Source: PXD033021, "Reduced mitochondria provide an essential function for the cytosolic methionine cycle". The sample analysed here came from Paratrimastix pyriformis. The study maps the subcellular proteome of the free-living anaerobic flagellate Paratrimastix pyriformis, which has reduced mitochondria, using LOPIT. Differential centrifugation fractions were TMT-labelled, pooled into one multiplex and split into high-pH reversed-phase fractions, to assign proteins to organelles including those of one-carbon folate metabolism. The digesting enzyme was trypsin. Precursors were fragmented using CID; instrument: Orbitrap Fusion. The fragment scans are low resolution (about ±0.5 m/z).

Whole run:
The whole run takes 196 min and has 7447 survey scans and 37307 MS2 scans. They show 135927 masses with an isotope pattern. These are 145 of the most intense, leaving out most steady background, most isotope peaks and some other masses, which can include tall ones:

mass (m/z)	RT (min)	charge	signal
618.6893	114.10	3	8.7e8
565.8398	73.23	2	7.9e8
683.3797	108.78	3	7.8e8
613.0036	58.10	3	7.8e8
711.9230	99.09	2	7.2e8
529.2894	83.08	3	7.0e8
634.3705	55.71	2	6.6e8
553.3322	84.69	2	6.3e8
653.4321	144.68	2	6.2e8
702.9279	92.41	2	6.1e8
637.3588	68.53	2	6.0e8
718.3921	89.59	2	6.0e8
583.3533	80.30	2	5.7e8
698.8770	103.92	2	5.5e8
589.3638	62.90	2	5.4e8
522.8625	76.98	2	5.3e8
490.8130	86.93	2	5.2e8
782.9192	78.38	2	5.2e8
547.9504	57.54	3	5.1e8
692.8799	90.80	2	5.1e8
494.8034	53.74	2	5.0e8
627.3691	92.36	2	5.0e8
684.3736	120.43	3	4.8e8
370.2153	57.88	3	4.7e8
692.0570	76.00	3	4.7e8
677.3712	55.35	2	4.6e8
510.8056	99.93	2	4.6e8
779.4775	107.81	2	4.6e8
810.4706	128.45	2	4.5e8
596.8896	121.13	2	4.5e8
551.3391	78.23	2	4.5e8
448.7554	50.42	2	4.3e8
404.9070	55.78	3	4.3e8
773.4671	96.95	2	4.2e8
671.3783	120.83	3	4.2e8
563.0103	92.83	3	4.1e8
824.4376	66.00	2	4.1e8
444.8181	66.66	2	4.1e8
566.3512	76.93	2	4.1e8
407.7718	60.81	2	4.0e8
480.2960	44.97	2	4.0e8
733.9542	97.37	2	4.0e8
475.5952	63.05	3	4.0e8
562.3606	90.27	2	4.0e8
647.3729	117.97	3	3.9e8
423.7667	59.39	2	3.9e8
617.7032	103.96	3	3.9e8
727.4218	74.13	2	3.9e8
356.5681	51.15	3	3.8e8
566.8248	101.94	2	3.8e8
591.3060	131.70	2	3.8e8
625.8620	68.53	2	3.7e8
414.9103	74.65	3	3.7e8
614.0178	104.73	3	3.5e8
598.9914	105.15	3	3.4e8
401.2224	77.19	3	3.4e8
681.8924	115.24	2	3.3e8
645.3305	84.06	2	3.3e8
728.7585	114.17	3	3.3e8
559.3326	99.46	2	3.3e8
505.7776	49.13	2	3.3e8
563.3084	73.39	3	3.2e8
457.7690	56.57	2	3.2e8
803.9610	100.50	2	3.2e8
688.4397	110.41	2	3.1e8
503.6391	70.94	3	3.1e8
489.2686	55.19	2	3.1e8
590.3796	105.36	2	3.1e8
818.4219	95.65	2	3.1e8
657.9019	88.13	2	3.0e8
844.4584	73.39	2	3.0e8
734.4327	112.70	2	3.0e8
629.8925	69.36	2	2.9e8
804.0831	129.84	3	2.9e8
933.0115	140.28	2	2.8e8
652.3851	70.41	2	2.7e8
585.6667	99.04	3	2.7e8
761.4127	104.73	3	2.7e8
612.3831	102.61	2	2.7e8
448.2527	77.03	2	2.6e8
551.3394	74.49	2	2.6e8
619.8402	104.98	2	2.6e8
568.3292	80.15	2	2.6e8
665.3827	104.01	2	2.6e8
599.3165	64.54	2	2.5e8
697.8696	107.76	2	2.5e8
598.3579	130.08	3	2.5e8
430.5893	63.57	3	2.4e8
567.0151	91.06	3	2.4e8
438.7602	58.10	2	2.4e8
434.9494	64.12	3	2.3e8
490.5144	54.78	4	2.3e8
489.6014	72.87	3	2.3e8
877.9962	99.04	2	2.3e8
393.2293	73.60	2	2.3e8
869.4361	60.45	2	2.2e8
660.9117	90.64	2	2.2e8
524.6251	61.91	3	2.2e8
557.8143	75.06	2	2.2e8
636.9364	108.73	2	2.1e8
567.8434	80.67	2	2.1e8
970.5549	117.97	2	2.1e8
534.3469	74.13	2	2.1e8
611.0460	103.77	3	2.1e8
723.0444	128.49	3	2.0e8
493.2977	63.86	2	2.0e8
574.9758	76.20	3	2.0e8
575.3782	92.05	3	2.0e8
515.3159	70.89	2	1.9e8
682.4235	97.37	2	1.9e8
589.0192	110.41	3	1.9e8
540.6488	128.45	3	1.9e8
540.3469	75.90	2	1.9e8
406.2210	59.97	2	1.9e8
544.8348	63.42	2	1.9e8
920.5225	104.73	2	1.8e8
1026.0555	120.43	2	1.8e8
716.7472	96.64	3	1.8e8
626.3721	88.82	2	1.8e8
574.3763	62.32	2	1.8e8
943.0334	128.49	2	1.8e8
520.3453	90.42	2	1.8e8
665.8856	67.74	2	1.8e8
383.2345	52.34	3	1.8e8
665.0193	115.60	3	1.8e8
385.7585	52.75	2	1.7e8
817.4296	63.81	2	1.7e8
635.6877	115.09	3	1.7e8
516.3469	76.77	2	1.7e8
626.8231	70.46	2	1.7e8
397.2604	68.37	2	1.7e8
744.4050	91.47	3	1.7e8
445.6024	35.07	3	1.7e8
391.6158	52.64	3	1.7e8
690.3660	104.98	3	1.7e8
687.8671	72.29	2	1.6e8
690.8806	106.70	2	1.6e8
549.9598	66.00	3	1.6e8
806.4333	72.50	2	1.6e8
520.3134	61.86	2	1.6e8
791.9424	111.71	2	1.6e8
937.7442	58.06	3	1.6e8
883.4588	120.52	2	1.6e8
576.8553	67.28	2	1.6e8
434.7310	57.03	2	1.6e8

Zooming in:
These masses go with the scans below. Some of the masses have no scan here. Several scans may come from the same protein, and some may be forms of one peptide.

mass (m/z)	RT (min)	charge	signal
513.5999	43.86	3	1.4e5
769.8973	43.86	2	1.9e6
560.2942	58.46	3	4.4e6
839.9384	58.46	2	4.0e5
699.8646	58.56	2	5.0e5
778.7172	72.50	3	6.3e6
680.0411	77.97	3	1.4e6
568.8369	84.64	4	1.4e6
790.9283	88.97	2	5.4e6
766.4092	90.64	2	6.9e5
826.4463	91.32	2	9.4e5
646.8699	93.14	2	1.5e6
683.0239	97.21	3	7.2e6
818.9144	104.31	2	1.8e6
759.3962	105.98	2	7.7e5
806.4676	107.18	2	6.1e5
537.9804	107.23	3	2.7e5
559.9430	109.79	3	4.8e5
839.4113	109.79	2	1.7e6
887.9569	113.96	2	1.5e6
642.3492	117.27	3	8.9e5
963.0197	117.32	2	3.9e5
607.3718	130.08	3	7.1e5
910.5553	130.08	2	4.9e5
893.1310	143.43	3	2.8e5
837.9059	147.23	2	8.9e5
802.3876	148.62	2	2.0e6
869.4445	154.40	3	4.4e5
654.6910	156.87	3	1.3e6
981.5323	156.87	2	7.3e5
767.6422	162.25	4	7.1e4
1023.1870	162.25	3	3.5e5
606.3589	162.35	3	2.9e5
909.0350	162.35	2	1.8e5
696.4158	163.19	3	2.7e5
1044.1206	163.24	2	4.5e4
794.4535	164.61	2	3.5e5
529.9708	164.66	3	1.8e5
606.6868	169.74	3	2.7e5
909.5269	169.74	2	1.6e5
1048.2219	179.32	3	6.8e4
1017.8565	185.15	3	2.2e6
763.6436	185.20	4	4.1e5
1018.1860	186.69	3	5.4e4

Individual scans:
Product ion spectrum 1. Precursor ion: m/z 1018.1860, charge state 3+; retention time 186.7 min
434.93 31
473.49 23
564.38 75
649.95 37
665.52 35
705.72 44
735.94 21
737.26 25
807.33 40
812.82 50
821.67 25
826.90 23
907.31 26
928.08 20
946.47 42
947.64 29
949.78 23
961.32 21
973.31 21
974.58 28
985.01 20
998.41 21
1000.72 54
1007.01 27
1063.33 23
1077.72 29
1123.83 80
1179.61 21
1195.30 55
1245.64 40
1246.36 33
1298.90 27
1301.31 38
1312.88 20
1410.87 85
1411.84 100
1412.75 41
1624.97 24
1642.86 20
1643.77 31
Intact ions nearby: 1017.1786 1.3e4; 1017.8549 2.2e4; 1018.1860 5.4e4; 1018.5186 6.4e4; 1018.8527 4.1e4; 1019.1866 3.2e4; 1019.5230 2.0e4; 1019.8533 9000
Putative IDs:
- [+229.1629]-FGQLAAEMYGIPVYLYEAAATQ[+0.9840]PYR (speculative, 35%)
Source protein: Formimidoyltransferase-cyclodeaminase (PAPYR_10839, A0ABQ8U6W1), if the peptide is right
Identified fragments:
1410.87,b(11)
1123.83,b(18)²⁺
564.38,y(4)
946.47,b(7)
807.33,y(7)
665.52,y(5)
1246.36,y(22)²⁺
1077.72,b(8)
947.64,b(7) iso1
907.31,y(16)²⁺
1642.86,y(14)

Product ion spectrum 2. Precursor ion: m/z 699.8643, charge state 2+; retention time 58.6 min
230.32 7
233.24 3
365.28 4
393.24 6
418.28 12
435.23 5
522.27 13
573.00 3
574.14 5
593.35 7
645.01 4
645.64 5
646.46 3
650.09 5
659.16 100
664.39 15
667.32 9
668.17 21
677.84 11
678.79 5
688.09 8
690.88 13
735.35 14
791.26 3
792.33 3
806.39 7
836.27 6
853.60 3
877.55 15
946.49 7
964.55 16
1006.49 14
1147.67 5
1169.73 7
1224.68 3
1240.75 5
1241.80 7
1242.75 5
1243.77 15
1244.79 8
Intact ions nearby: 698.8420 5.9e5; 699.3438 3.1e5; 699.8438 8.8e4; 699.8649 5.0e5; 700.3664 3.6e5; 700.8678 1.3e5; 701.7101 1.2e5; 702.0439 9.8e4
Putative IDs:
- [+229.1629]-YEAAATQPYR (firm, 99%)
Source protein: Formimidoyltransferase-cyclodeaminase (PAPYR_10839, A0ABQ8U6W1)
Identified fragments:
964.55,b(7)
664.39,b(4) or y(5)
877.55,y(8)
735.35,y(6) or b(5)
1006.49,y(9)
522.27,b(2)
690.88,precursor-H2O²⁺
418.28,y(3)-NH3
946.49,b(7)-H2O
593.35,b(3)
806.39,y(7)
393.24,b(1)
435.23,y(3)
365.28,a(1)
1224.68,b(9)

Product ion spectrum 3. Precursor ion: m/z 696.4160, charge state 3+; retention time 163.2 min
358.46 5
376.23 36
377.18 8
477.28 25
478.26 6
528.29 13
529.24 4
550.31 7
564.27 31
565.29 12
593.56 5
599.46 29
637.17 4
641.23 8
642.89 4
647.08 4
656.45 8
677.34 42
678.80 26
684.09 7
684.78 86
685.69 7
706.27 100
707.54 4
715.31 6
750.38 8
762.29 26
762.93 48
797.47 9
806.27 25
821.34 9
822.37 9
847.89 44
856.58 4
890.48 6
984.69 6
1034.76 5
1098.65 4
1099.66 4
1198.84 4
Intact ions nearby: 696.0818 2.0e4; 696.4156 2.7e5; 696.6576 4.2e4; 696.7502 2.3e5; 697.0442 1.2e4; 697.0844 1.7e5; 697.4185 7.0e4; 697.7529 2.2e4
Putative IDs:
- [+229.1629]-FFLLAYNVNVLSTK[+229.1629] (firm, 99%)
Source protein: Formimidoyltransferase-cyclodeaminase (PAPYR_10839, A0ABQ8U6W1)
Identified fragments:
706.27,b(10)²⁺
762.93,b(11)²⁺
677.34,y(4)
376.23,y(1)
564.27,y(3)
599.46,b(8)²⁺
477.28,y(2)
806.27,b(12)²⁺
565.29,y(3) iso1
821.34,b(5)
656.45,b(9)²⁺
750.38,b(4)
478.26,y(2) iso1
890.48,y(6)
1098.65,b(7)

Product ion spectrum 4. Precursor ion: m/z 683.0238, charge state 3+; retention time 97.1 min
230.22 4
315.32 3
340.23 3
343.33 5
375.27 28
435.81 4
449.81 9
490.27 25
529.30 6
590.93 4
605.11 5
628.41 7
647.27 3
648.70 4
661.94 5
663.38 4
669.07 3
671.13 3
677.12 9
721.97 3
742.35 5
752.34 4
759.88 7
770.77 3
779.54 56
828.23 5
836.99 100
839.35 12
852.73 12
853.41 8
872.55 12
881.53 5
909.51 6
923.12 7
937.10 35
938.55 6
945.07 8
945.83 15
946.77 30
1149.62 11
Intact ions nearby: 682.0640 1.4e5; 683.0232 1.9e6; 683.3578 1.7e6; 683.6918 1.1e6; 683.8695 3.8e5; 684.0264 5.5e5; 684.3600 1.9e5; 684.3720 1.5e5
Putative IDs:
- [+229.1629]-LWVNRPNVSFDDAER (firm, 99%)
Source protein: Duf1000 Domain of Thioredoxin-Li 1 (PAPYR_4076, A0ABQ8UNG1)
Identified fragments:
836.99,b(12)²⁺
779.54,b(11)²⁺
937.10,b(14)²⁺
375.27,y(3)
490.27,y(4)
839.35,y(7)
872.55,b(13)²⁺
852.73,y(14)²⁺
1149.62,y(10)
449.81,b(5)²⁺
677.12,precursor-H2O³⁺
759.88,y(13)²⁺
628.41,b(3)
529.30,b(2)
938.55,y(8)
343.33,b(1)
881.53,b(5)-NH3
742.35,b(4)
752.34,y(6)
648.70,b(9)²⁺
721.97,b(10)²⁺
315.32,a(1)

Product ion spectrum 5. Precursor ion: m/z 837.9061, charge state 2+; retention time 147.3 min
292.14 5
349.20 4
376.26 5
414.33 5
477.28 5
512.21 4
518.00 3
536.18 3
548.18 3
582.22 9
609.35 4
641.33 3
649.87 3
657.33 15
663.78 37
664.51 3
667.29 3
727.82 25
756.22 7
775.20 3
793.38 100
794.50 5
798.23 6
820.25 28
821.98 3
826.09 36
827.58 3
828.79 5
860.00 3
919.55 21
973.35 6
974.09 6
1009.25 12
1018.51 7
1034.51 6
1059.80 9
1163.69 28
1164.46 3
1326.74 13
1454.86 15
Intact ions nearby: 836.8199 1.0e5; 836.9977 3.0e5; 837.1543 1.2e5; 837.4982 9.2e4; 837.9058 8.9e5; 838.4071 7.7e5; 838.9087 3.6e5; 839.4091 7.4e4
Putative IDs:
- [+229.1629]-AIGWYVDEYQMA (firm, 99%)
Source protein: Formimidoyltransferase-cyclodeaminase (PAPYR_10839, A0ABQ8U6W1)
Identified fragments:
1163.69,b(8)
820.25,b(5)
919.55,b(6)
1454.86,b(10)
657.33,b(4)
1326.74,b(9)
756.22,y(6)
1018.51,y(8)
1034.51,b(7)
414.33,b(2)
349.20,y(3)
512.21,y(4)
641.33,y(5)

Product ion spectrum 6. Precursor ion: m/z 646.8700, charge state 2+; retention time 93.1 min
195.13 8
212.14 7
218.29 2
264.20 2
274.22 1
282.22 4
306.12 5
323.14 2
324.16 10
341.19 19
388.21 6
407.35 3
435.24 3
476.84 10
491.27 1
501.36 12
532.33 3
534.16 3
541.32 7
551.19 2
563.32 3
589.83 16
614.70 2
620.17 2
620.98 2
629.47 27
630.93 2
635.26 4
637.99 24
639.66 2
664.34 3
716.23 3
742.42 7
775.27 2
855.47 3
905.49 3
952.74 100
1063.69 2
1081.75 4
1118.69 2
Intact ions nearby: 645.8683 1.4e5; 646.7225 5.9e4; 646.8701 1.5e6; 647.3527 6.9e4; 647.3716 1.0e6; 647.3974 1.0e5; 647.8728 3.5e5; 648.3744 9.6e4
Putative IDs:
- NPEPLLQLNVR (firm, 99%)
Source protein: Formimidoyltransferase-cyclodeaminase (PAPYR_10839, A0ABQ8U6W1)
Identified fragments:
952.74,y(8)
629.47,y(5)
637.99,precursor-H2O²⁺
341.19,b(3)
589.83,y(10)²⁺
501.36,y(4)
476.84,y(8)²⁺
324.16,b(3)-NH3
195.13,b(2)-NH3
541.32,y(9)²⁺
212.14,b(2)
742.42,y(6)
388.21,y(3)
1081.75,y(9)
855.47,y(7)
532.33,y(9)-H2O²⁺
664.34,b(6)
534.16,b(5)-NH3
905.49,b(8)
1063.69,y(9)-H2O
551.19,b(5)
323.14,b(3)-H2O
1118.69,b(10)
274.22,y(2)

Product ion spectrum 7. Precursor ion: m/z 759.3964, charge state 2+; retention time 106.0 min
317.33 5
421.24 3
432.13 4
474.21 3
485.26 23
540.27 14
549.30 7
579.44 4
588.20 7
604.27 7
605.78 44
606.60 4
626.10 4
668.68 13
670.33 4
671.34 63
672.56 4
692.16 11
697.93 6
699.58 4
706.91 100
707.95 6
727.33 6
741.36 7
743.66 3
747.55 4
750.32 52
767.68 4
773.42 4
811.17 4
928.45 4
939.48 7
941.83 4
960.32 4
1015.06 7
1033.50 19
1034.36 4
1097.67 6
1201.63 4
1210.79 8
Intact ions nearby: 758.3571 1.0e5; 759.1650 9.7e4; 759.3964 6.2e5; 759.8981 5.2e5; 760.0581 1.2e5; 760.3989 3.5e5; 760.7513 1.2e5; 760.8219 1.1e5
Putative IDs:
- [+229.1629]-SPAPGGGSVSALMAS (good, 90%)
Source protein: Formimidoyltransferase-cyclodeaminase (PAPYR_10839, A0ABQ8U6W1)
Identified fragments:
750.32,precursor-H2O²⁺
485.26,b(3)
1033.50,y(12)
1210.79,b(12)
939.48,b(9)
1097.67,b(11)
317.33,b(1)
1201.63,y(14)
747.55,y(8)-H2O
579.44,y(6)
1034.36,y(12) iso1
421.24,y(4)
474.21,y(5)-H2O

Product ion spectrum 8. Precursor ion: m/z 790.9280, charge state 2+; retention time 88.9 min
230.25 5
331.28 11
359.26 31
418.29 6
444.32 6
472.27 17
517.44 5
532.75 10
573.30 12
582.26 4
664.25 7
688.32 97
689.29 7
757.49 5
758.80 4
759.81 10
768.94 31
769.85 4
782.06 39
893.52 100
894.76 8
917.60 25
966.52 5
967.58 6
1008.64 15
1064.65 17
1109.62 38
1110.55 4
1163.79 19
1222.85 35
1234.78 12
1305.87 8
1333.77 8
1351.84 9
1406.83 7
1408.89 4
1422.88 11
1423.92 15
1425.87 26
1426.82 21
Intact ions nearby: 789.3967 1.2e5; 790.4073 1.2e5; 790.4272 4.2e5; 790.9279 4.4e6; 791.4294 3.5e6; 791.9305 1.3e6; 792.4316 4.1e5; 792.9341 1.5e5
Putative IDs:
- [+229.1629]-EITDTQFVAATR (firm, 99%)
Source protein: Formimidoyltransferase-cyclodeaminase (PAPYR_10839, A0ABQ8U6W1)
Identified fragments:
893.52,y(8)
688.32,b(4)
782.06,precursor-H2O²⁺
1109.62,y(10)
1222.85,y(11)
359.26,b(1)
917.60,b(6)
1163.79,b(8)
1064.65,b(7)
472.27,b(2)
1008.64,y(9)
573.30,b(3)
1234.78,b(9)
331.28,a(1)
1305.87,b(10)
689.29,b(4) iso1
1406.83,b(11)
418.29,y(4)
444.32,a(2)
517.44,y(5)
1110.55,y(10) iso1

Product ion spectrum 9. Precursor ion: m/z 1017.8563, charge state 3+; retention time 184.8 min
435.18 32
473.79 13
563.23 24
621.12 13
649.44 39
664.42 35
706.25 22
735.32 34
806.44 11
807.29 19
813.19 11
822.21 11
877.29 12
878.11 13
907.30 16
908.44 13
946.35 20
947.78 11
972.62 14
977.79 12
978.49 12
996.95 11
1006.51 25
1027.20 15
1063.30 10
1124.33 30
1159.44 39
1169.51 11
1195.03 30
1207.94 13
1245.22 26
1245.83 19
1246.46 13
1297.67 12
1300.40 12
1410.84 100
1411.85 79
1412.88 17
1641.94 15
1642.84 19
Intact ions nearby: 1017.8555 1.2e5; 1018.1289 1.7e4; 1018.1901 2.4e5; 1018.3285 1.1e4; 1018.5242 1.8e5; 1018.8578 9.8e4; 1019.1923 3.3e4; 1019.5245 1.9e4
Against scan 2, this peptide measures about 1652.83 Da heavier. The peaks in common include scan 2's y(3), y(7), y(8) and y(9).
Putative IDs:
- [+229.1629]-FGQLAAEMYGIPVYLYEAAATQPYR (firm, 99%)
Source protein: Formimidoyltransferase-cyclodeaminase (PAPYR_10839, A0ABQ8U6W1)
Identified fragments:
1410.84,b(11)
1411.85,b(11) iso1
1159.44,b(19)²⁺
649.44,b(10)²⁺
664.42,y(5)
735.32,y(6)
435.18,y(3)
1195.03,b(20)²⁺
1245.22,b(21)²⁺
1006.51,y(9)
563.23,y(4)
946.35,b(7)
1245.83,y(22)²⁺
1642.84,y(14) iso1
1641.94,y(14)
878.11,y(15)²⁺
473.79,b(7)²⁺
877.29,y(8)
1297.67,b(10)
1169.51,y(10)
806.44,y(7)

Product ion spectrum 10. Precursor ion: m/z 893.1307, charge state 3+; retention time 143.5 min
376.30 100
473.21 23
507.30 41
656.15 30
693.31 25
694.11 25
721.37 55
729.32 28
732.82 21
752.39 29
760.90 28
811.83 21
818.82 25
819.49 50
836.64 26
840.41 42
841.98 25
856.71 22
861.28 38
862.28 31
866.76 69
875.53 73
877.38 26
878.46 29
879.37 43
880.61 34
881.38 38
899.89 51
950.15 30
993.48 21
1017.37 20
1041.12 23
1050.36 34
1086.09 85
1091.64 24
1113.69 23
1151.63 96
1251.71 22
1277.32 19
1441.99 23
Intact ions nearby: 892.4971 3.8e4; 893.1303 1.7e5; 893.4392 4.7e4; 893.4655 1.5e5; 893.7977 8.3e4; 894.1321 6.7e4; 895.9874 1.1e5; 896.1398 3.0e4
Putative IDs:
- [+229.1629]-GAVQAPLN[+0.9840]TMEVASQAWDAMK[+229.1629] (fair, 70%)
- [+229.1629]-GAVQ[+0.9840]APLNTMEVASQAWDAMK[+229.1629] (speculative, 5%)
Source protein: Formimidoyltransferase-cyclodeaminase (PAPYR_10839, A0ABQ8U6W1), if the peptide is right
Identified fragments (first sequence):
376.30,y(1)
1151.63,b(20)²⁺
1086.09,b(19)²⁺
721.37,b(12)²⁺
899.89,b(16)²⁺
879.37,y(5)
507.30,y(2)
1050.36,b(18)²⁺
950.15,y(6)
656.15,b(5)
693.31,y(4)
732.82,y(11)²⁺
993.48,b(17)²⁺

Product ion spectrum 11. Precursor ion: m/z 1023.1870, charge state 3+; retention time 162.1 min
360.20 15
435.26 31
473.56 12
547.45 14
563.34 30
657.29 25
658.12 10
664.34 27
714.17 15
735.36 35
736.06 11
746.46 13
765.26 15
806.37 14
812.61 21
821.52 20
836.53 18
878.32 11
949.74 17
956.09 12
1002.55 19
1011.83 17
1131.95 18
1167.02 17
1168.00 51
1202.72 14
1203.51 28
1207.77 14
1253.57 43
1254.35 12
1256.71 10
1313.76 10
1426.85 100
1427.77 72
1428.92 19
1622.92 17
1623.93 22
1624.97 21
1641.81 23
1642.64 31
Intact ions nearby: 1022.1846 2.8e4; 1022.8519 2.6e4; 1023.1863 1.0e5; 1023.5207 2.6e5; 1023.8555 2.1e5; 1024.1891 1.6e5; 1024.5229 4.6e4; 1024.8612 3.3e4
Against scan 9, the neutral mass is about 15.99 Da heavier. Shared peaks include that scan's y(3), y(4), y(5), y(6), y(7), y(14) and y(15)²⁺. Shifted by that mass, divided by the ion's charge: that scan's b(10) to 1313.76, b(11) to 1426.85, b(19)²⁺ to 1167.02, b(20)²⁺ to 1202.72.
Putative IDs:
- [+229.1629]-FGQLAAEM[+15.9949]YGIPVYLYEAAATQPYR (good, 90%)
Source protein: Formimidoyltransferase-cyclodeaminase (PAPYR_10839, A0ABQ8U6W1)
Identified fragments:
1426.85,b(11)
1427.77,b(11) iso1
1253.57,y(22)²⁺ or b(21)²⁺
735.36,y(6)
435.26,y(3)
563.34,y(4)
664.34,y(5)
1641.81,y(14)
821.52,y(14)²⁺
1131.95,b(18)²⁺
1622.92,b(13)
1167.02,b(19)²⁺
1202.72,b(20)²⁺
547.45,b(8)²⁺
806.37,y(7)
746.46,b(5)
878.32,y(15)²⁺
1256.71,b(9)
1313.76,b(10)

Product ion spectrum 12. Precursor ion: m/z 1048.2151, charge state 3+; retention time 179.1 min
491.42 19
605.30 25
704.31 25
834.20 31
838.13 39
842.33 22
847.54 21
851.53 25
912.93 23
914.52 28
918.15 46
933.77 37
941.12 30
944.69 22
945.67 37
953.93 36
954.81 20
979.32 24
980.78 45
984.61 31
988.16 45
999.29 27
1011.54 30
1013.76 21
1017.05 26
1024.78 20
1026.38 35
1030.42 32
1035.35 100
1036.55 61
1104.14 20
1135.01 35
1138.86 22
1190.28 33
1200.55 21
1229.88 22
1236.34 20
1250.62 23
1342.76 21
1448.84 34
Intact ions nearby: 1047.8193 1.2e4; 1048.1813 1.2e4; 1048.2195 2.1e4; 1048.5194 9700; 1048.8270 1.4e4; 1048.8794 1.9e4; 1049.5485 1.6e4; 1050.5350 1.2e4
Putative IDs: no confident match

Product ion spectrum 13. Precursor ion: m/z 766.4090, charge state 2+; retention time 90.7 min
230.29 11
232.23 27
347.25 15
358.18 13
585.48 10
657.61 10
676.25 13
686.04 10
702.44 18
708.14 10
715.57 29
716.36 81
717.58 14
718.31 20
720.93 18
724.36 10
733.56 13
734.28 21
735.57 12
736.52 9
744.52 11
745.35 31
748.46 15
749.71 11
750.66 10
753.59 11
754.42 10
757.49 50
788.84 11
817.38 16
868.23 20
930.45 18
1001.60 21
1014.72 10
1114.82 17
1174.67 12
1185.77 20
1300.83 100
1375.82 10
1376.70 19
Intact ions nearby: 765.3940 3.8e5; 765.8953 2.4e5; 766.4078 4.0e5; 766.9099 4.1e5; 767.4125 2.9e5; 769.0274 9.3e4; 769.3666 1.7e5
Putative IDs:
- [+229.1629]-QC[+57.0215]AEVLALADGR (firm, 99%)
Source protein: Formimidoyltransferase-cyclodeaminase (PAPYR_10839, A0ABQ8U6W1)
Identified fragments:
1300.83,b(10)
757.49,precursor-H2O²⁺
715.57,y(7)
232.23,y(2)
1001.60,b(7)
718.31,b(4)
1185.77,b(9)
930.45,b(6)
1114.82,b(8)
817.38,b(5)
347.25,y(3)
358.18,b(1)
1174.67,y(11)
1014.72,y(10)

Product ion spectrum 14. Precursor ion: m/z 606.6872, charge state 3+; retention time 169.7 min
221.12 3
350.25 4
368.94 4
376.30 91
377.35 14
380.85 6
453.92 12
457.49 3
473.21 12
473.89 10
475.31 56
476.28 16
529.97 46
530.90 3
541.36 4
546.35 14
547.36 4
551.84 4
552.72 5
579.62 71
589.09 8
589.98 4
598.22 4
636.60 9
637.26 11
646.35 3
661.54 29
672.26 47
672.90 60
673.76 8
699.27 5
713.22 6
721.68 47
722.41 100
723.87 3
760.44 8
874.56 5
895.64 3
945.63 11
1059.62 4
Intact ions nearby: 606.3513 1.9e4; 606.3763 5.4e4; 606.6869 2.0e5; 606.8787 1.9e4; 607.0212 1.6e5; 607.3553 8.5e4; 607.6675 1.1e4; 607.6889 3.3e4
Putative IDs:
- [+229.1629]-DMGIIN[+0.9840]ALVDAVK[+229.1629] (good, 95%)
Source protein: Formimidoyltransferase-cyclodeaminase (PAPYR_10839, A0ABQ8U6W1)
Identified fragments:
376.30,y(1)
579.62,b(9)²⁺
475.31,y(2)
721.68,b(12)²⁺
672.26,y(11)²⁺ or b(11)²⁺
529.97,b(8)²⁺
661.54,y(4)
546.35,y(3)
377.35,y(1) iso1
473.21,b(7)²⁺ or y(7)²⁺
637.26,b(10)²⁺
945.63,b(7)
760.44,y(5)
874.56,b(6)
547.36,y(3) iso1
1059.62,y(8)
646.35,b(4)
457.49,y(2)-H2O

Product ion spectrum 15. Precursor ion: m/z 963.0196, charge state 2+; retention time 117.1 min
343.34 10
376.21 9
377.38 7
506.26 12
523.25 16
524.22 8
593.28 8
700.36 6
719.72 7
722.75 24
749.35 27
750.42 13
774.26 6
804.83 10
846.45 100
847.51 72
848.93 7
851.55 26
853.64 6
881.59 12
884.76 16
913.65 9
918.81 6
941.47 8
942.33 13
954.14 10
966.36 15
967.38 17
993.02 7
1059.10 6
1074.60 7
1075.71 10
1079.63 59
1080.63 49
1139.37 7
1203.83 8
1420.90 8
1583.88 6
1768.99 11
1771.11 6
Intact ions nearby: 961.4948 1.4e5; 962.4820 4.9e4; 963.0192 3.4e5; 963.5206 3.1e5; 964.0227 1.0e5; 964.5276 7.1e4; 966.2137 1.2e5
Putative IDs:
- [+229.1629]-LYSEEDLPPEFK[+229.1629] (firm, 99%)
Source protein: Cilia- and flagella-associated protein 20 (PAPYR_8917, A0ABQ8U9N9)
Identified fragments:
846.45,y(5)
1079.63,b(7)
1080.63,b(7) iso1
749.35,y(4)
851.55,b(5)
523.25,y(2)
966.36,b(6)
750.42,y(4) iso1
506.26,b(2)
954.14,precursor-H2O²⁺
343.34,b(1)
376.21,y(1)
1203.83,y(8)
593.28,b(3)
941.47,y(6)-H2O
1074.60,y(7)

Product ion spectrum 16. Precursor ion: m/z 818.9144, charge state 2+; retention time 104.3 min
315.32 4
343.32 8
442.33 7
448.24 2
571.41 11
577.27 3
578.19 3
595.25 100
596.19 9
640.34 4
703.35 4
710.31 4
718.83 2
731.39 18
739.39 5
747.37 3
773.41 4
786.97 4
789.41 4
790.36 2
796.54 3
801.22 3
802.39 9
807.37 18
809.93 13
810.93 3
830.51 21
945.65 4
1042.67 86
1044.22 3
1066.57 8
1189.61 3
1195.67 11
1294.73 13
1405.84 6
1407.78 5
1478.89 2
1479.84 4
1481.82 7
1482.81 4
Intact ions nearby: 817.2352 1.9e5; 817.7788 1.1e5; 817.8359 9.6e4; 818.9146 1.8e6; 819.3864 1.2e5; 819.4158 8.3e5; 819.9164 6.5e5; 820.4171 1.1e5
Putative IDs:
- [+229.1629]-IVEC[+57.0215]VPN[+0.9840]FSEGR (firm, 99%)
Source protein: Formimidoyltransferase-cyclodeaminase (PAPYR_10839, A0ABQ8U6W1)
Identified fragments:
595.25,y(5)
1042.67,b(7)
830.51,b(5)
807.37,y(7)
731.39,b(4)
1294.73,y(11)
809.93,precursor-H2O²⁺
1195.67,y(10)
571.41,b(3)
802.39,a(5)
596.19,y(5) iso1
343.32,b(1)
1066.57,y(9)
442.33,b(2)
1405.84,b(10)
710.31,y(6)
315.32,a(1)
703.35,a(4)
789.41,y(7)-H2O
1189.61,b(8)
577.27,y(5)-H2O
448.24,y(4)

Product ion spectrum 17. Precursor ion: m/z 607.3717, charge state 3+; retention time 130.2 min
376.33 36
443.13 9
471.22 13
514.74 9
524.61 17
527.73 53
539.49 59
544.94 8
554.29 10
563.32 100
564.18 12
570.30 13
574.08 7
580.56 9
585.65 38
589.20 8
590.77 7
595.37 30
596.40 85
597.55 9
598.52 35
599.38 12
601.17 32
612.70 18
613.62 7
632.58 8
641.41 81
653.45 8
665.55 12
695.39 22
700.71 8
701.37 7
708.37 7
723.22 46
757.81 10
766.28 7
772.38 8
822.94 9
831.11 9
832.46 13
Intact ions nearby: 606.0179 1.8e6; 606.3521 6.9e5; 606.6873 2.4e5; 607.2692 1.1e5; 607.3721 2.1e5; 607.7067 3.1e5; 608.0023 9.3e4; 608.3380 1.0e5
Putative IDs:
- [+229.1629]-NLLGSGIGLAVGYK[+229.1629] (firm, 99%)
Source protein: EamA family transporter (PAPYR_1355, A0ABQ8UUF6)
Identified fragments:
563.32,b(10)²⁺
596.40,y(3)
641.41,b(12)²⁺
539.49,y(2)
527.73,b(9)²⁺
723.22,b(13)²⁺
376.33,y(1)
695.39,y(4)
570.30,b(3)
471.22,b(8)²⁺
554.29,y(9)²⁺ or b(10)-H2O²⁺
443.13,b(7)²⁺
632.58,b(12)-H2O²⁺

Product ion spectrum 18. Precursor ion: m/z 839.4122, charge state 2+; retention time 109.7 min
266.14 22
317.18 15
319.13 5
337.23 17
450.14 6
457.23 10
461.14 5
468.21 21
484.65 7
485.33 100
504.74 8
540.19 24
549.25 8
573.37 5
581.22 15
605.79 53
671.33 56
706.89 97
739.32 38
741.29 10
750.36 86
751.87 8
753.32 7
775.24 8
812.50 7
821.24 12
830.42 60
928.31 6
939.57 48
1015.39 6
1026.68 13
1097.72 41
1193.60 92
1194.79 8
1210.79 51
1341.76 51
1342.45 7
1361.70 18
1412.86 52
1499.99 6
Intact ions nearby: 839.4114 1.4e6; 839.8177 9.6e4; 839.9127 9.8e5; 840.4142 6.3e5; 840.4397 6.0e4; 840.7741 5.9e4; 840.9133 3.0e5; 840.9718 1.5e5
Compared with scan 7, the neutral mass is about 160.03 Da heavier. Recurring here: that scan's b(1), b(3), b(9), b(11) and b(12). Shifted by that mass: that scan's y(4) to 581.22 (y(5) here), y(6) to 739.32 (y(7) here), y(12) to 1193.60 (y(13) here), y(14) to 1361.70 (y(15) here).
Putative IDs:
- [+229.1629]-SPAPGGGSVSALMASC[+57.0215] (firm, 99%)
Source protein: Formimidoyltransferase-cyclodeaminase (PAPYR_10839, A0ABQ8U6W1)
Identified fragments:
485.33,b(3)
1193.60,y(13)
830.42,precursor-H2O²⁺
1412.86,b(14)
1341.76,b(13)
1210.79,b(12)
939.57,b(9)
1097.72,b(11)
739.32,y(7)
266.14,y(2)
468.21,y(4)
1361.70,y(15)
337.23,y(3)
317.18,b(1)
581.22,y(5)
1026.68,b(10)
457.23,a(3)
1194.79,y(13) iso1
753.32,b(7)
812.50,a(8)
1499.99,b(15)
450.14,y(4)-H2O
319.13,y(3)-H2O

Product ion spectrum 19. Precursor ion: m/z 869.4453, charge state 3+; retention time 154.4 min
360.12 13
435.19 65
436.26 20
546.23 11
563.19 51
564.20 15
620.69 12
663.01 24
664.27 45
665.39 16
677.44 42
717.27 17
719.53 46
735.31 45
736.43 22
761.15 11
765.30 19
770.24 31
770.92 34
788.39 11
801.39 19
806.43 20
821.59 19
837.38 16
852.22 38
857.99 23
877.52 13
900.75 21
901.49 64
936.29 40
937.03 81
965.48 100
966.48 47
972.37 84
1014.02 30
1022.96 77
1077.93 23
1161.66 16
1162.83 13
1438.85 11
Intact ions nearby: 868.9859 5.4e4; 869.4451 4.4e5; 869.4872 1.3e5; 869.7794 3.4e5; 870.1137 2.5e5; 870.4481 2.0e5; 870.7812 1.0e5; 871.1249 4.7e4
Relative to scan 9, this peptide measures about 445.23 Da lighter. The peaks in common include scan 9's y(3), y(4), y(5), y(6), y(7) and y(8). Moved by the same mass, divided by the ion's charge: that scan's b(10) to 852.22 (b(6) here), b(11) to 965.48 (b(7) here), b(20)²⁺ to 972.37 (b(16)²⁺ here), b(21)²⁺ to 1022.96 (b(17)²⁺ here).
Putative IDs:
- [+229.1629]-AAEMYGIPVYLYEAAATQPYR (good, 90%)
Source protein: Formimidoyltransferase-cyclodeaminase (PAPYR_10839, A0ABQ8U6W1)
Identified fragments:
965.48,b(7)
972.37,b(16)²⁺
1022.96,b(17)²⁺
435.19,y(3)
563.19,y(4)
966.48,b(7) iso1
719.53,b(11)²⁺
735.31,y(6)
664.27,y(5)
936.29,b(15)²⁺
852.22,b(6)
663.01,b(10)²⁺
736.43,y(6) iso1
900.75,b(14)²⁺
806.43,y(7)
436.26,y(3) iso1
801.39,b(12)²⁺
821.59,y(14)²⁺
717.27,y(6)-H2O
665.39,y(5) iso1
1161.66,b(9)
564.20,y(4) iso1
877.52,y(8)
1162.83,b(9) iso1
546.23,y(4)-NH3
788.39,y(7)-H2O

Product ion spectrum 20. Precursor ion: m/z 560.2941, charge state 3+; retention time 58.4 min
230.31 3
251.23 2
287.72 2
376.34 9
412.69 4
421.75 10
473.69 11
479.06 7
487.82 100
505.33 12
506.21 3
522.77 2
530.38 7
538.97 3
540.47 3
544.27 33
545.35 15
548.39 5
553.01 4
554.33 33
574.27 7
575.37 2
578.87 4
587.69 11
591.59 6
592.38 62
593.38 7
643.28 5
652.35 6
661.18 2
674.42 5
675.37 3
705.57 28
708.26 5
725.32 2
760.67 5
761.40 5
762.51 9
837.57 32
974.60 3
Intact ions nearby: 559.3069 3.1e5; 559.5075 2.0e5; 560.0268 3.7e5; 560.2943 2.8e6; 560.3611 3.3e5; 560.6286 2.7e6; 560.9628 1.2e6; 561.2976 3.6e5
Putative IDs:
- [+229.1629]-EGEYEHLSEK[+229.1629] (firm, 99%)
Source protein: Formimidoyltransferase-cyclodeaminase (PAPYR_10839, A0ABQ8U6W1)
Identified fragments:
487.82,b(6)²⁺
592.38,y(3)
554.33,precursor-H2O³⁺
544.27,b(7)²⁺
837.57,b(5)
705.57,y(4)
505.33,y(2)
587.69,b(8)²⁺
421.75,y(5)²⁺
376.34,y(1)
593.38,y(3) iso1
708.26,b(4)
974.60,b(6)
506.21,y(2) iso1
661.18,y(9)²⁺

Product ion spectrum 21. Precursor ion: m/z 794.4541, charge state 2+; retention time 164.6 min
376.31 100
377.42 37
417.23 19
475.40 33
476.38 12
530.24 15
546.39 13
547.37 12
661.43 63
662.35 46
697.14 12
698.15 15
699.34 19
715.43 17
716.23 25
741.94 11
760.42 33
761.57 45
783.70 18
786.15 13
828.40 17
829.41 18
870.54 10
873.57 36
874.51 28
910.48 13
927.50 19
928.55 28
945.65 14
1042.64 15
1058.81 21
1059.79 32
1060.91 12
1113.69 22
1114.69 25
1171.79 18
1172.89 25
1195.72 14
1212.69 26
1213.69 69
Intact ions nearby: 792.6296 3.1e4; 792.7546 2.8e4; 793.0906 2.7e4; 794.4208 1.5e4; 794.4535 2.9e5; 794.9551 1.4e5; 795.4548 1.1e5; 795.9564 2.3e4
Against scan 14, this peptide measures about 230.15 Da lighter. Recurring here: scan 14's y(1), y(2), y(3), y(4) and y(5). Shifted by that mass: that scan's b(7) to 715.43.
Putative IDs:
- DMGIINALVDAVK[+229.1629] (firm, 99%)
Source protein: Formimidoyltransferase-cyclodeaminase (PAPYR_10839, A0ABQ8U6W1)
Identified fragments:
376.31,y(1)
661.43,y(4)
377.42,y(1) iso1
873.57,y(6)
760.42,y(5)
475.40,y(2)
1212.69,b(12)
1113.69,b(11)
1058.81,y(8)
417.23,b(4)
927.50,b(9)
1171.79,y(9)
715.43,b(7)
828.40,b(8)
1042.64,b(10)
530.24,b(5)
1195.72,b(12)-NH3
910.48,b(9)-NH3
546.39,y(3)
476.38,y(2) iso1

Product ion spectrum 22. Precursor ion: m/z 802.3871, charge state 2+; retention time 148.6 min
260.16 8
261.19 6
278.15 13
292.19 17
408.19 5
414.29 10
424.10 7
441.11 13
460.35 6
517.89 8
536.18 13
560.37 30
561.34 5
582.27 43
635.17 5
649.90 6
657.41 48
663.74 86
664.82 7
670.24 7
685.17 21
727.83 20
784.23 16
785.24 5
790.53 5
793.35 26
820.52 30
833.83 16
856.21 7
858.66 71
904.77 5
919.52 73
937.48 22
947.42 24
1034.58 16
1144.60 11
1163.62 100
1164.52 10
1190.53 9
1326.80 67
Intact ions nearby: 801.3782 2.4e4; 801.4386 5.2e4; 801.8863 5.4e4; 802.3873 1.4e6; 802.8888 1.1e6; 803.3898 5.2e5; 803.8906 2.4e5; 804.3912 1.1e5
Compared with scan 5, the neutral mass is about 71.04 Da lighter. Recurring here: scan 5's b(2), b(4), b(5), b(6), b(7), b(8) and b(9). Moved by the same mass: that scan's y(3) to 278.15 (y(2) here), y(4) to 441.11 (y(3) here), y(6) to 685.17 (y(5) here), y(8) to 947.42 (y(7) here).
Putative IDs:
- [+229.1629]-AIGWYVDEYQM (firm, 99%)
Source protein: Formimidoyltransferase-cyclodeaminase (PAPYR_10839, A0ABQ8U6W1)
Identified fragments:
1163.62,b(8)
919.52,b(6)
1326.80,b(9)
657.41,b(4)
820.52,b(5)
793.35,precursor-H2O²⁺
947.42,y(7)
685.17,y(5)
1034.58,b(7)
784.23,y(6)
278.15,y(2)
441.11,y(3)
414.29,b(2)
1164.52,b(8) iso1
1190.53,y(9)
260.16,y(2)-H2O
424.10,y(3)-NH3
785.24,y(6) iso1

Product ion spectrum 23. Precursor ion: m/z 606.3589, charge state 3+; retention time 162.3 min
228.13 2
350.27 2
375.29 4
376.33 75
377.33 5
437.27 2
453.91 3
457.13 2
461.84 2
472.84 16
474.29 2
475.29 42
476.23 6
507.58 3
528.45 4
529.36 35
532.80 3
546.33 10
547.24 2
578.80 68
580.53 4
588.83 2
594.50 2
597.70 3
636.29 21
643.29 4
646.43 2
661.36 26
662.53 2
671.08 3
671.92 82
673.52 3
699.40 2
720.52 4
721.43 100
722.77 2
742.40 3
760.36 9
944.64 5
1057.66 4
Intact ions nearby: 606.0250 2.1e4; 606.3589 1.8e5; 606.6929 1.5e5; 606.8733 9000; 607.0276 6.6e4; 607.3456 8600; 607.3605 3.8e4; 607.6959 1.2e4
Relative to scan 21, the neutral mass is about 229.16 Da heavier. Shared peaks include scan 21's y(1), y(2), y(3), y(4) and y(5). Shifted by that mass: scan 21's b(4) to 646.43, b(8) to 1057.66.
Putative IDs:
- [+229.1629]-DMGIINALVDAVK[+229.1629] (firm, 99%)
Source protein: Formimidoyltransferase-cyclodeaminase (PAPYR_10839, A0ABQ8U6W1)
Identified fragments:
721.43,b(12)²⁺
671.92,b(11)²⁺ or y(11)²⁺
376.33,y(1)
578.80,b(9)²⁺
475.29,y(2)
529.36,b(8)²⁺
661.36,y(4)
636.29,b(10)²⁺
472.84,y(7)²⁺ or b(7)²⁺
546.33,y(3)
760.36,y(5)
377.33,y(1) iso1
1057.66,b(8)
528.45,y(3)-H2O
646.43,b(4)
662.53,y(4) iso1
547.24,y(3) iso1

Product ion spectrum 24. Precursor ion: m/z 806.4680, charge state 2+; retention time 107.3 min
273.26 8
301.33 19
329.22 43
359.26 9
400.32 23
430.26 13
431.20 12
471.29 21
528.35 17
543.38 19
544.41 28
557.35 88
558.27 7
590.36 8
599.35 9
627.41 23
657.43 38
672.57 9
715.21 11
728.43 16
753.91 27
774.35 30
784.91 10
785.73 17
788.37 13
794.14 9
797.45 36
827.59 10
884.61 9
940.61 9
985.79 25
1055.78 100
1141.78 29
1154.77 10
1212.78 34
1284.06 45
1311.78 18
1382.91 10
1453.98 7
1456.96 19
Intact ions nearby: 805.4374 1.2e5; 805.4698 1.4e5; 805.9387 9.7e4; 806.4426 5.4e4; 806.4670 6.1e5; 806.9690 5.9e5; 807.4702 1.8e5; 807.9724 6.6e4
Putative IDs:
- [+229.1629]-AVAGVTVLDVEPGR (firm, 99%)
Source protein: Formimidoyltransferase-cyclodeaminase (PAPYR_10839, A0ABQ8U6W1)
Identified fragments:
1055.78,b(9)
557.35,y(5)
1284.06,b(11)
329.22,y(3)
797.45,precursor-H2O²⁺
1212.78,y(12)
1141.78,y(11)
985.79,y(9)
400.32,b(2)
627.41,b(5)
471.29,b(3)
301.33,b(1)
1311.78,y(13)
528.35,b(4)
728.43,b(6)
827.59,b(7)
1154.77,b(10)
672.57,y(6)
940.61,b(8)
884.61,y(8)
599.35,a(5)
273.26,a(1)
558.27,y(5) iso1

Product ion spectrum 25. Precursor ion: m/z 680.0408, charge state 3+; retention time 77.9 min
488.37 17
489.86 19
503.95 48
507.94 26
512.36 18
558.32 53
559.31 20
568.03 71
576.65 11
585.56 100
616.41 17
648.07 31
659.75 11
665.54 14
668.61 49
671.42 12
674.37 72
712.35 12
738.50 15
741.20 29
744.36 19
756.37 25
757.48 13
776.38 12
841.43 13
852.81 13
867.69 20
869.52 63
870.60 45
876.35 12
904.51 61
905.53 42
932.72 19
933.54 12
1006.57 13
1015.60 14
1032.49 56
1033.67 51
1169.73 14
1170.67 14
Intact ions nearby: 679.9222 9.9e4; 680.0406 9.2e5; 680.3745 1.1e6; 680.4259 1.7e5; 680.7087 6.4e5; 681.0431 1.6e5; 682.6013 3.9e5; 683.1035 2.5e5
Putative IDs:
- [+229.1629]-QSIPTLHQC[+57.0215]QQSLLR (firm, 99%)
Source protein: Formimidoyltransferase-cyclodeaminase (PAPYR_10839, A0ABQ8U6W1)
Identified fragments:
585.56,y(9)²⁺
674.37,precursor-H2O³⁺
568.03,b(8)²⁺
869.52,b(6)
904.51,y(7)
1032.49,y(8)
558.32,b(3)
503.95,b(7)²⁺
870.60,b(6) iso1
905.53,y(7) iso1
648.07,b(9)²⁺
741.20,y(12)²⁺
507.94,y(8)-H2O²⁺
756.37,b(5)
559.31,b(3) iso1
744.36,y(6)
932.72,b(14)²⁺
616.41,y(5)
488.37,y(4)
738.50,b(5)-H2O
1169.73,y(9)
757.48,b(5) iso1
841.43,y(14)²⁺ or a(6)
1006.57,b(7)
876.35,b(13)²⁺
712.35,b(10)²⁺
776.38,b(11)²⁺

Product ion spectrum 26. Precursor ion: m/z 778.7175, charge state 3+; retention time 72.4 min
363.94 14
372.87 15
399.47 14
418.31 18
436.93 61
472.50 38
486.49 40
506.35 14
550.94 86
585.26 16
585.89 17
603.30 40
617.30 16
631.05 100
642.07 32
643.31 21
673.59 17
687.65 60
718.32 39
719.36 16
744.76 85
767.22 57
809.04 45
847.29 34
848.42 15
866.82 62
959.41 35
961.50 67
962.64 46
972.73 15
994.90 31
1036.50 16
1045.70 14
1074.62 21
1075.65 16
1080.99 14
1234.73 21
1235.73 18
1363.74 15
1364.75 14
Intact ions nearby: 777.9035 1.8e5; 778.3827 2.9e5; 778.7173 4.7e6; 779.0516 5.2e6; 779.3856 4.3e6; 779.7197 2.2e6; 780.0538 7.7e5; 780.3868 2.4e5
Putative IDs:
- [+229.1629]-YIHTAGVEC[+57.0215]LNEDGQATAR (firm, 99%)
Source protein: Duf1000 Domain of Thioredoxin-Li 1 (PAPYR_4076, A0ABQ8UNG1)
Identified fragments:
631.05,b(9)²⁺
550.94,b(8)²⁺
744.76,b(11)²⁺
961.50,y(9)
866.82,b(13)²⁺
436.93,b(6)²⁺
687.65,b(10)²⁺
962.64,y(9) iso1
809.04,b(12)²⁺
486.49,b(7)²⁺
603.30,y(6)
718.32,y(7)
959.41,b(15)²⁺
847.29,y(8)
994.90,b(16)²⁺
1234.73,y(11)
1074.62,y(10)
1235.73,y(11) iso1
418.31,y(4)
673.59,y(12)-H2O²⁺
1075.65,y(10) iso1
585.26,y(6)-H2O
719.36,y(7) iso1
1363.74,y(12)
372.87,b(4)²⁺
848.42,y(8) iso1
506.35,b(2)
1080.99,b(18)²⁺
1364.75,y(12) iso1

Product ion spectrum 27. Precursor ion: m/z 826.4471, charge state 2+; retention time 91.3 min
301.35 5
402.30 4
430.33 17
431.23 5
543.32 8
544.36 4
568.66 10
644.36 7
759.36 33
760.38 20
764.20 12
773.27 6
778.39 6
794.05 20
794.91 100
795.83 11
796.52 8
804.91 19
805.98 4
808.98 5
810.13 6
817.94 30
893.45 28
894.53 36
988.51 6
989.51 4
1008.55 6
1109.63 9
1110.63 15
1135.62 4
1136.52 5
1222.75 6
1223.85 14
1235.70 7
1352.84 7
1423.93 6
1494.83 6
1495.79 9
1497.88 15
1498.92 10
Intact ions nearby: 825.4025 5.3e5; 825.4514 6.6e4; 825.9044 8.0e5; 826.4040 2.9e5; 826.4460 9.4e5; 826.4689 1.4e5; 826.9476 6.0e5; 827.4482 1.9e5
Compared with scan 8, the neutral mass is about 71.04 Da heavier. Shared peaks include scan 8's y(8), y(9), y(10) and y(11). Shifted by that mass: that scan's b(1) to 430.33 (b(2) here), b(2) to 543.32 (b(3) here), b(3) to 644.36 (b(4) here), b(4) to 759.36 (b(5) here), b(6) to 988.51 (b(7) here).
Putative IDs:
- [+229.1629]-AEITDTQFVAATR (firm, 99%)
Source protein: Formimidoyltransferase-cyclodeaminase (PAPYR_10839, A0ABQ8U6W1)
Identified fragments:
759.36,b(5)
893.45,y(8)
760.38,b(5) iso1
430.33,b(2)
1109.63,y(10)
543.32,b(3)
644.36,b(4)
988.51,b(7)
1222.75,y(11)
1008.55,y(9)
431.23,b(2) iso1
301.35,b(1)
989.51,b(7) iso1
402.30,a(2)
1135.62,b(8)

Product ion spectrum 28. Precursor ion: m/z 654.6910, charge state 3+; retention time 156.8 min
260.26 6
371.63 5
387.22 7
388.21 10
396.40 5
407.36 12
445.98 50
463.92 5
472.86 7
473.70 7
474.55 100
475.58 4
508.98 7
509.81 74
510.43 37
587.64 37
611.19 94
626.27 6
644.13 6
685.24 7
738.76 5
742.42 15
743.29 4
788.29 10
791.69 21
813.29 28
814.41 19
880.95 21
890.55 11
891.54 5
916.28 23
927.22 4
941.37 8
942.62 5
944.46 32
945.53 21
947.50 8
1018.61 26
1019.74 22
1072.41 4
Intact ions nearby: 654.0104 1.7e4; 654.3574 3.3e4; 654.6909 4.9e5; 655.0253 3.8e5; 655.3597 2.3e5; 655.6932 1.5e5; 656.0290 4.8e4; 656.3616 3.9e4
Putative IDs:
- [+229.1629]-TVLTFVGAPEAC[+57.0215]VQGAL (good, 90%)
Source protein: Formimidoyltransferase-cyclodeaminase (PAPYR_10839, A0ABQ8U6W1)
Identified fragments:
474.55,b(7)²⁺
509.81,b(8)²⁺
445.98,b(6)²⁺
944.46,y(9)
1018.61,b(8)
916.28,b(16)²⁺
880.95,b(15)²⁺
945.53,y(9) iso1
890.55,b(6)
788.29,b(13)²⁺
388.21,y(4)
947.50,b(7)
260.26,y(3)
891.54,b(6) iso1
1072.41,y(11)

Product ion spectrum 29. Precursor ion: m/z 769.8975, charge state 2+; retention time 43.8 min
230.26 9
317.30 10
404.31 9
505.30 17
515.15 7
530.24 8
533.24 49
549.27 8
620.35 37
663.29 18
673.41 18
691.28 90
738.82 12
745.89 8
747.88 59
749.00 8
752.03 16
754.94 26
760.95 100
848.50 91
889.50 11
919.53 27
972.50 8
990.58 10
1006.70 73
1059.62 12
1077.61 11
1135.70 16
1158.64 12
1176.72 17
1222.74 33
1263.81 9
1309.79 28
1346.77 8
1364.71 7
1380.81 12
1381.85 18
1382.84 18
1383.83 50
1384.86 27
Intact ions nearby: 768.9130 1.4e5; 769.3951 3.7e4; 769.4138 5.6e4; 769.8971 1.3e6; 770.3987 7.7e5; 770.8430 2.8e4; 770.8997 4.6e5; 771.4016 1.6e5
Putative IDs:
- [+229.1629]-SSESAPTTSVSTR (firm, 99%)
Source protein: Duf1000 Domain of Thioredoxin-Li 1 (PAPYR_4076, A0ABQ8UNG1)
Identified fragments:
760.95,precursor-H2O²⁺
848.50,y(8)
691.28,b(5)
1006.70,y(10)
533.24,b(3)
620.35,b(4)
1222.74,y(12)
919.53,y(9)
663.29,a(5)
673.41,b(5)-H2O
1176.72,b(10)
505.30,a(3)
1135.70,y(11)
1158.64,b(10)-H2O
1059.62,b(9)-H2O
889.50,b(7)
1077.61,b(9)
317.30,b(1)
990.58,b(8)
404.31,b(2)
1263.81,b(11)
549.27,y(5)
972.50,b(8)-H2O
1346.77,b(12)-H2O
1364.71,b(12)
515.15,b(3)-H2O

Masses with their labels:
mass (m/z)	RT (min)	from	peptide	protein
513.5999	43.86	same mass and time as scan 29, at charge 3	[+229.1629]-SSESAPTTSVSTR	Duf1000 Domain of Thioredoxin-Li 1 (A0ABQ8UNG1)
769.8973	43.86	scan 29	[+229.1629]-SSESAPTTSVSTR	Duf1000 Domain of Thioredoxin-Li 1 (A0ABQ8UNG1)
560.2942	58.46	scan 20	[+229.1629]-EGEYEHLSEK[+229.1629]	Formimidoyltransferase-cyclodeaminase (A0ABQ8U6W1)
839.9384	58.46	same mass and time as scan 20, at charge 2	[+229.1629]-EGEYEHLSEK[+229.1629]	Formimidoyltransferase-cyclodeaminase (A0ABQ8U6W1)
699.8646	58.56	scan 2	[+229.1629]-YEAAATQPYR	Formimidoyltransferase-cyclodeaminase (A0ABQ8U6W1)
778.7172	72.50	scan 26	[+229.1629]-YIHTAGVEC[+57.0215]LNEDGQATAR	Duf1000 Domain of Thioredoxin-Li 1 (A0ABQ8UNG1)
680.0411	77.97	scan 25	[+229.1629]-QSIPTLHQC[+57.0215]QQSLLR	Formimidoyltransferase-cyclodeaminase (A0ABQ8U6W1)
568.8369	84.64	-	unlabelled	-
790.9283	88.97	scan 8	[+229.1629]-EITDTQFVAATR	Formimidoyltransferase-cyclodeaminase (A0ABQ8U6W1)
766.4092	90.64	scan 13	[+229.1629]-QC[+57.0215]AEVLALADGR	Formimidoyltransferase-cyclodeaminase (A0ABQ8U6W1)
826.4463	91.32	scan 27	[+229.1629]-AEITDTQFVAATR	Formimidoyltransferase-cyclodeaminase (A0ABQ8U6W1)
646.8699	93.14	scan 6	NPEPLLQLNVR	Formimidoyltransferase-cyclodeaminase (A0ABQ8U6W1)
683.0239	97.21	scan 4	[+229.1629]-LWVNRPNVSFDDAER	Duf1000 Domain of Thioredoxin-Li 1 (A0ABQ8UNG1)
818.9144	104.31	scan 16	[+229.1629]-IVEC[+57.0215]VPN[+0.9840]FSEGR	Formimidoyltransferase-cyclodeaminase (A0ABQ8U6W1)
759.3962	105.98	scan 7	[+229.1629]-SPAPGGGSVSALMAS	Formimidoyltransferase-cyclodeaminase (A0ABQ8U6W1)
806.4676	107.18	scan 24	[+229.1629]-AVAGVTVLDVEPGR	Formimidoyltransferase-cyclodeaminase (A0ABQ8U6W1)
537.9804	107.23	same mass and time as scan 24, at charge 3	[+229.1629]-AVAGVTVLDVEPGR	Formimidoyltransferase-cyclodeaminase (A0ABQ8U6W1)
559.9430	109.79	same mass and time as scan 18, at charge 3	[+229.1629]-SPAPGGGSVSALMASC[+57.0215]	Formimidoyltransferase-cyclodeaminase (A0ABQ8U6W1)
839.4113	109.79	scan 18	[+229.1629]-SPAPGGGSVSALMASC[+57.0215]	Formimidoyltransferase-cyclodeaminase (A0ABQ8U6W1)
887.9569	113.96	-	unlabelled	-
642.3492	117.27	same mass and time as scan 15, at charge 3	[+229.1629]-LYSEEDLPPEFK[+229.1629]	Cilia- and flagella-associated protein 20 (A0ABQ8U9N9)
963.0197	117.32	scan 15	[+229.1629]-LYSEEDLPPEFK[+229.1629]	Cilia- and flagella-associated protein 20 (A0ABQ8U9N9)
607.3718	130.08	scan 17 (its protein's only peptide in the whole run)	[+229.1629]-NLLGSGIGLAVGYK[+229.1629]	EamA family transporter (A0ABQ8UUF6) (rests on one peptide)
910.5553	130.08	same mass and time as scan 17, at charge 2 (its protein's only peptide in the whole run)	[+229.1629]-NLLGSGIGLAVGYK[+229.1629]	EamA family transporter (A0ABQ8UUF6) (rests on one peptide)
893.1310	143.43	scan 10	[+229.1629]-GAVQAPLN[+0.9840]TMEVASQAWDAMK[+229.1629] (uncertain)	Formimidoyltransferase-cyclodeaminase (A0ABQ8U6W1), if the peptide is right
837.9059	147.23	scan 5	[+229.1629]-AIGWYVDEYQMA	Formimidoyltransferase-cyclodeaminase (A0ABQ8U6W1)
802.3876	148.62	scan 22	[+229.1629]-AIGWYVDEYQM	Formimidoyltransferase-cyclodeaminase (A0ABQ8U6W1)
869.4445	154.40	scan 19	[+229.1629]-AAEMYGIPVYLYEAAATQPYR	Formimidoyltransferase-cyclodeaminase (A0ABQ8U6W1)
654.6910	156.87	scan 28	[+229.1629]-TVLTFVGAPEAC[+57.0215]VQGAL	Formimidoyltransferase-cyclodeaminase (A0ABQ8U6W1)
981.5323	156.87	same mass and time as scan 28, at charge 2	[+229.1629]-TVLTFVGAPEAC[+57.0215]VQGAL	Formimidoyltransferase-cyclodeaminase (A0ABQ8U6W1)
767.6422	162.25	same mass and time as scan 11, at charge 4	[+229.1629]-FGQLAAEM[+15.9949]YGIPVYLYEAAATQPYR	Formimidoyltransferase-cyclodeaminase (A0ABQ8U6W1)
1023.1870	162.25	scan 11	[+229.1629]-FGQLAAEM[+15.9949]YGIPVYLYEAAATQPYR	Formimidoyltransferase-cyclodeaminase (A0ABQ8U6W1)
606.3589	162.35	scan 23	[+229.1629]-DMGIINALVDAVK[+229.1629]	Formimidoyltransferase-cyclodeaminase (A0ABQ8U6W1)
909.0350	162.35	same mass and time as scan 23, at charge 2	[+229.1629]-DMGIINALVDAVK[+229.1629]	Formimidoyltransferase-cyclodeaminase (A0ABQ8U6W1)
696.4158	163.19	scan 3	[+229.1629]-FFLLAYNVNVLSTK[+229.1629]	Formimidoyltransferase-cyclodeaminase (A0ABQ8U6W1)
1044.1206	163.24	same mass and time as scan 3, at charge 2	[+229.1629]-FFLLAYNVNVLSTK[+229.1629]	Formimidoyltransferase-cyclodeaminase (A0ABQ8U6W1)
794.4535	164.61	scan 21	DMGIINALVDAVK[+229.1629]	Formimidoyltransferase-cyclodeaminase (A0ABQ8U6W1)
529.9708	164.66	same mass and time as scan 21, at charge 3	DMGIINALVDAVK[+229.1629]	Formimidoyltransferase-cyclodeaminase (A0ABQ8U6W1)
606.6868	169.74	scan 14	[+229.1629]-DMGIIN[+0.9840]ALVDAVK[+229.1629]	Formimidoyltransferase-cyclodeaminase (A0ABQ8U6W1)
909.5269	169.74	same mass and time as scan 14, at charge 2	[+229.1629]-DMGIIN[+0.9840]ALVDAVK[+229.1629]	Formimidoyltransferase-cyclodeaminase (A0ABQ8U6W1)
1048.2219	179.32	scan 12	unlabelled	-
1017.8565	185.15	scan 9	[+229.1629]-FGQLAAEMYGIPVYLYEAAATQPYR	Formimidoyltransferase-cyclodeaminase (A0ABQ8U6W1)
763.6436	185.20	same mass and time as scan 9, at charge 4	[+229.1629]-FGQLAAEMYGIPVYLYEAAATQPYR	Formimidoyltransferase-cyclodeaminase (A0ABQ8U6W1)
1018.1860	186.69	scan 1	[+229.1629]-FGQLAAEMYGIPVYLYEAAATQ[+0.9840]PYR (only a guess)	Formimidoyltransferase-cyclodeaminase (A0ABQ8U6W1), if the peptide is right

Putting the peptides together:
- Scans 2, 3, 5, 6, 7, 8, 9, 11, 13, 14, 16, 18, 19, 20, 21, 22, 23, 24, 25, 27 and 28: 18 peptides of Formimidoyltransferase-cyclodeaminase (PAPYR_10839, A0ABQ8U6W1). These scans cover residues 4-42, 47-63, 111-135, 143-152, 180-193, 221-232, 328-338, 348-363, 390-404, 495-507 and 520-531 of its 540 residues. Scans 1 and 10 may belong here too.
- Scans 4, 26 and 29: 3 peptides of Duf1000 Domain of Thioredoxin-Li 1 (PAPYR_4076, A0ABQ8UNG1). These scans cover residues 552-564, 781-799 and 847-861 of its 920 residues.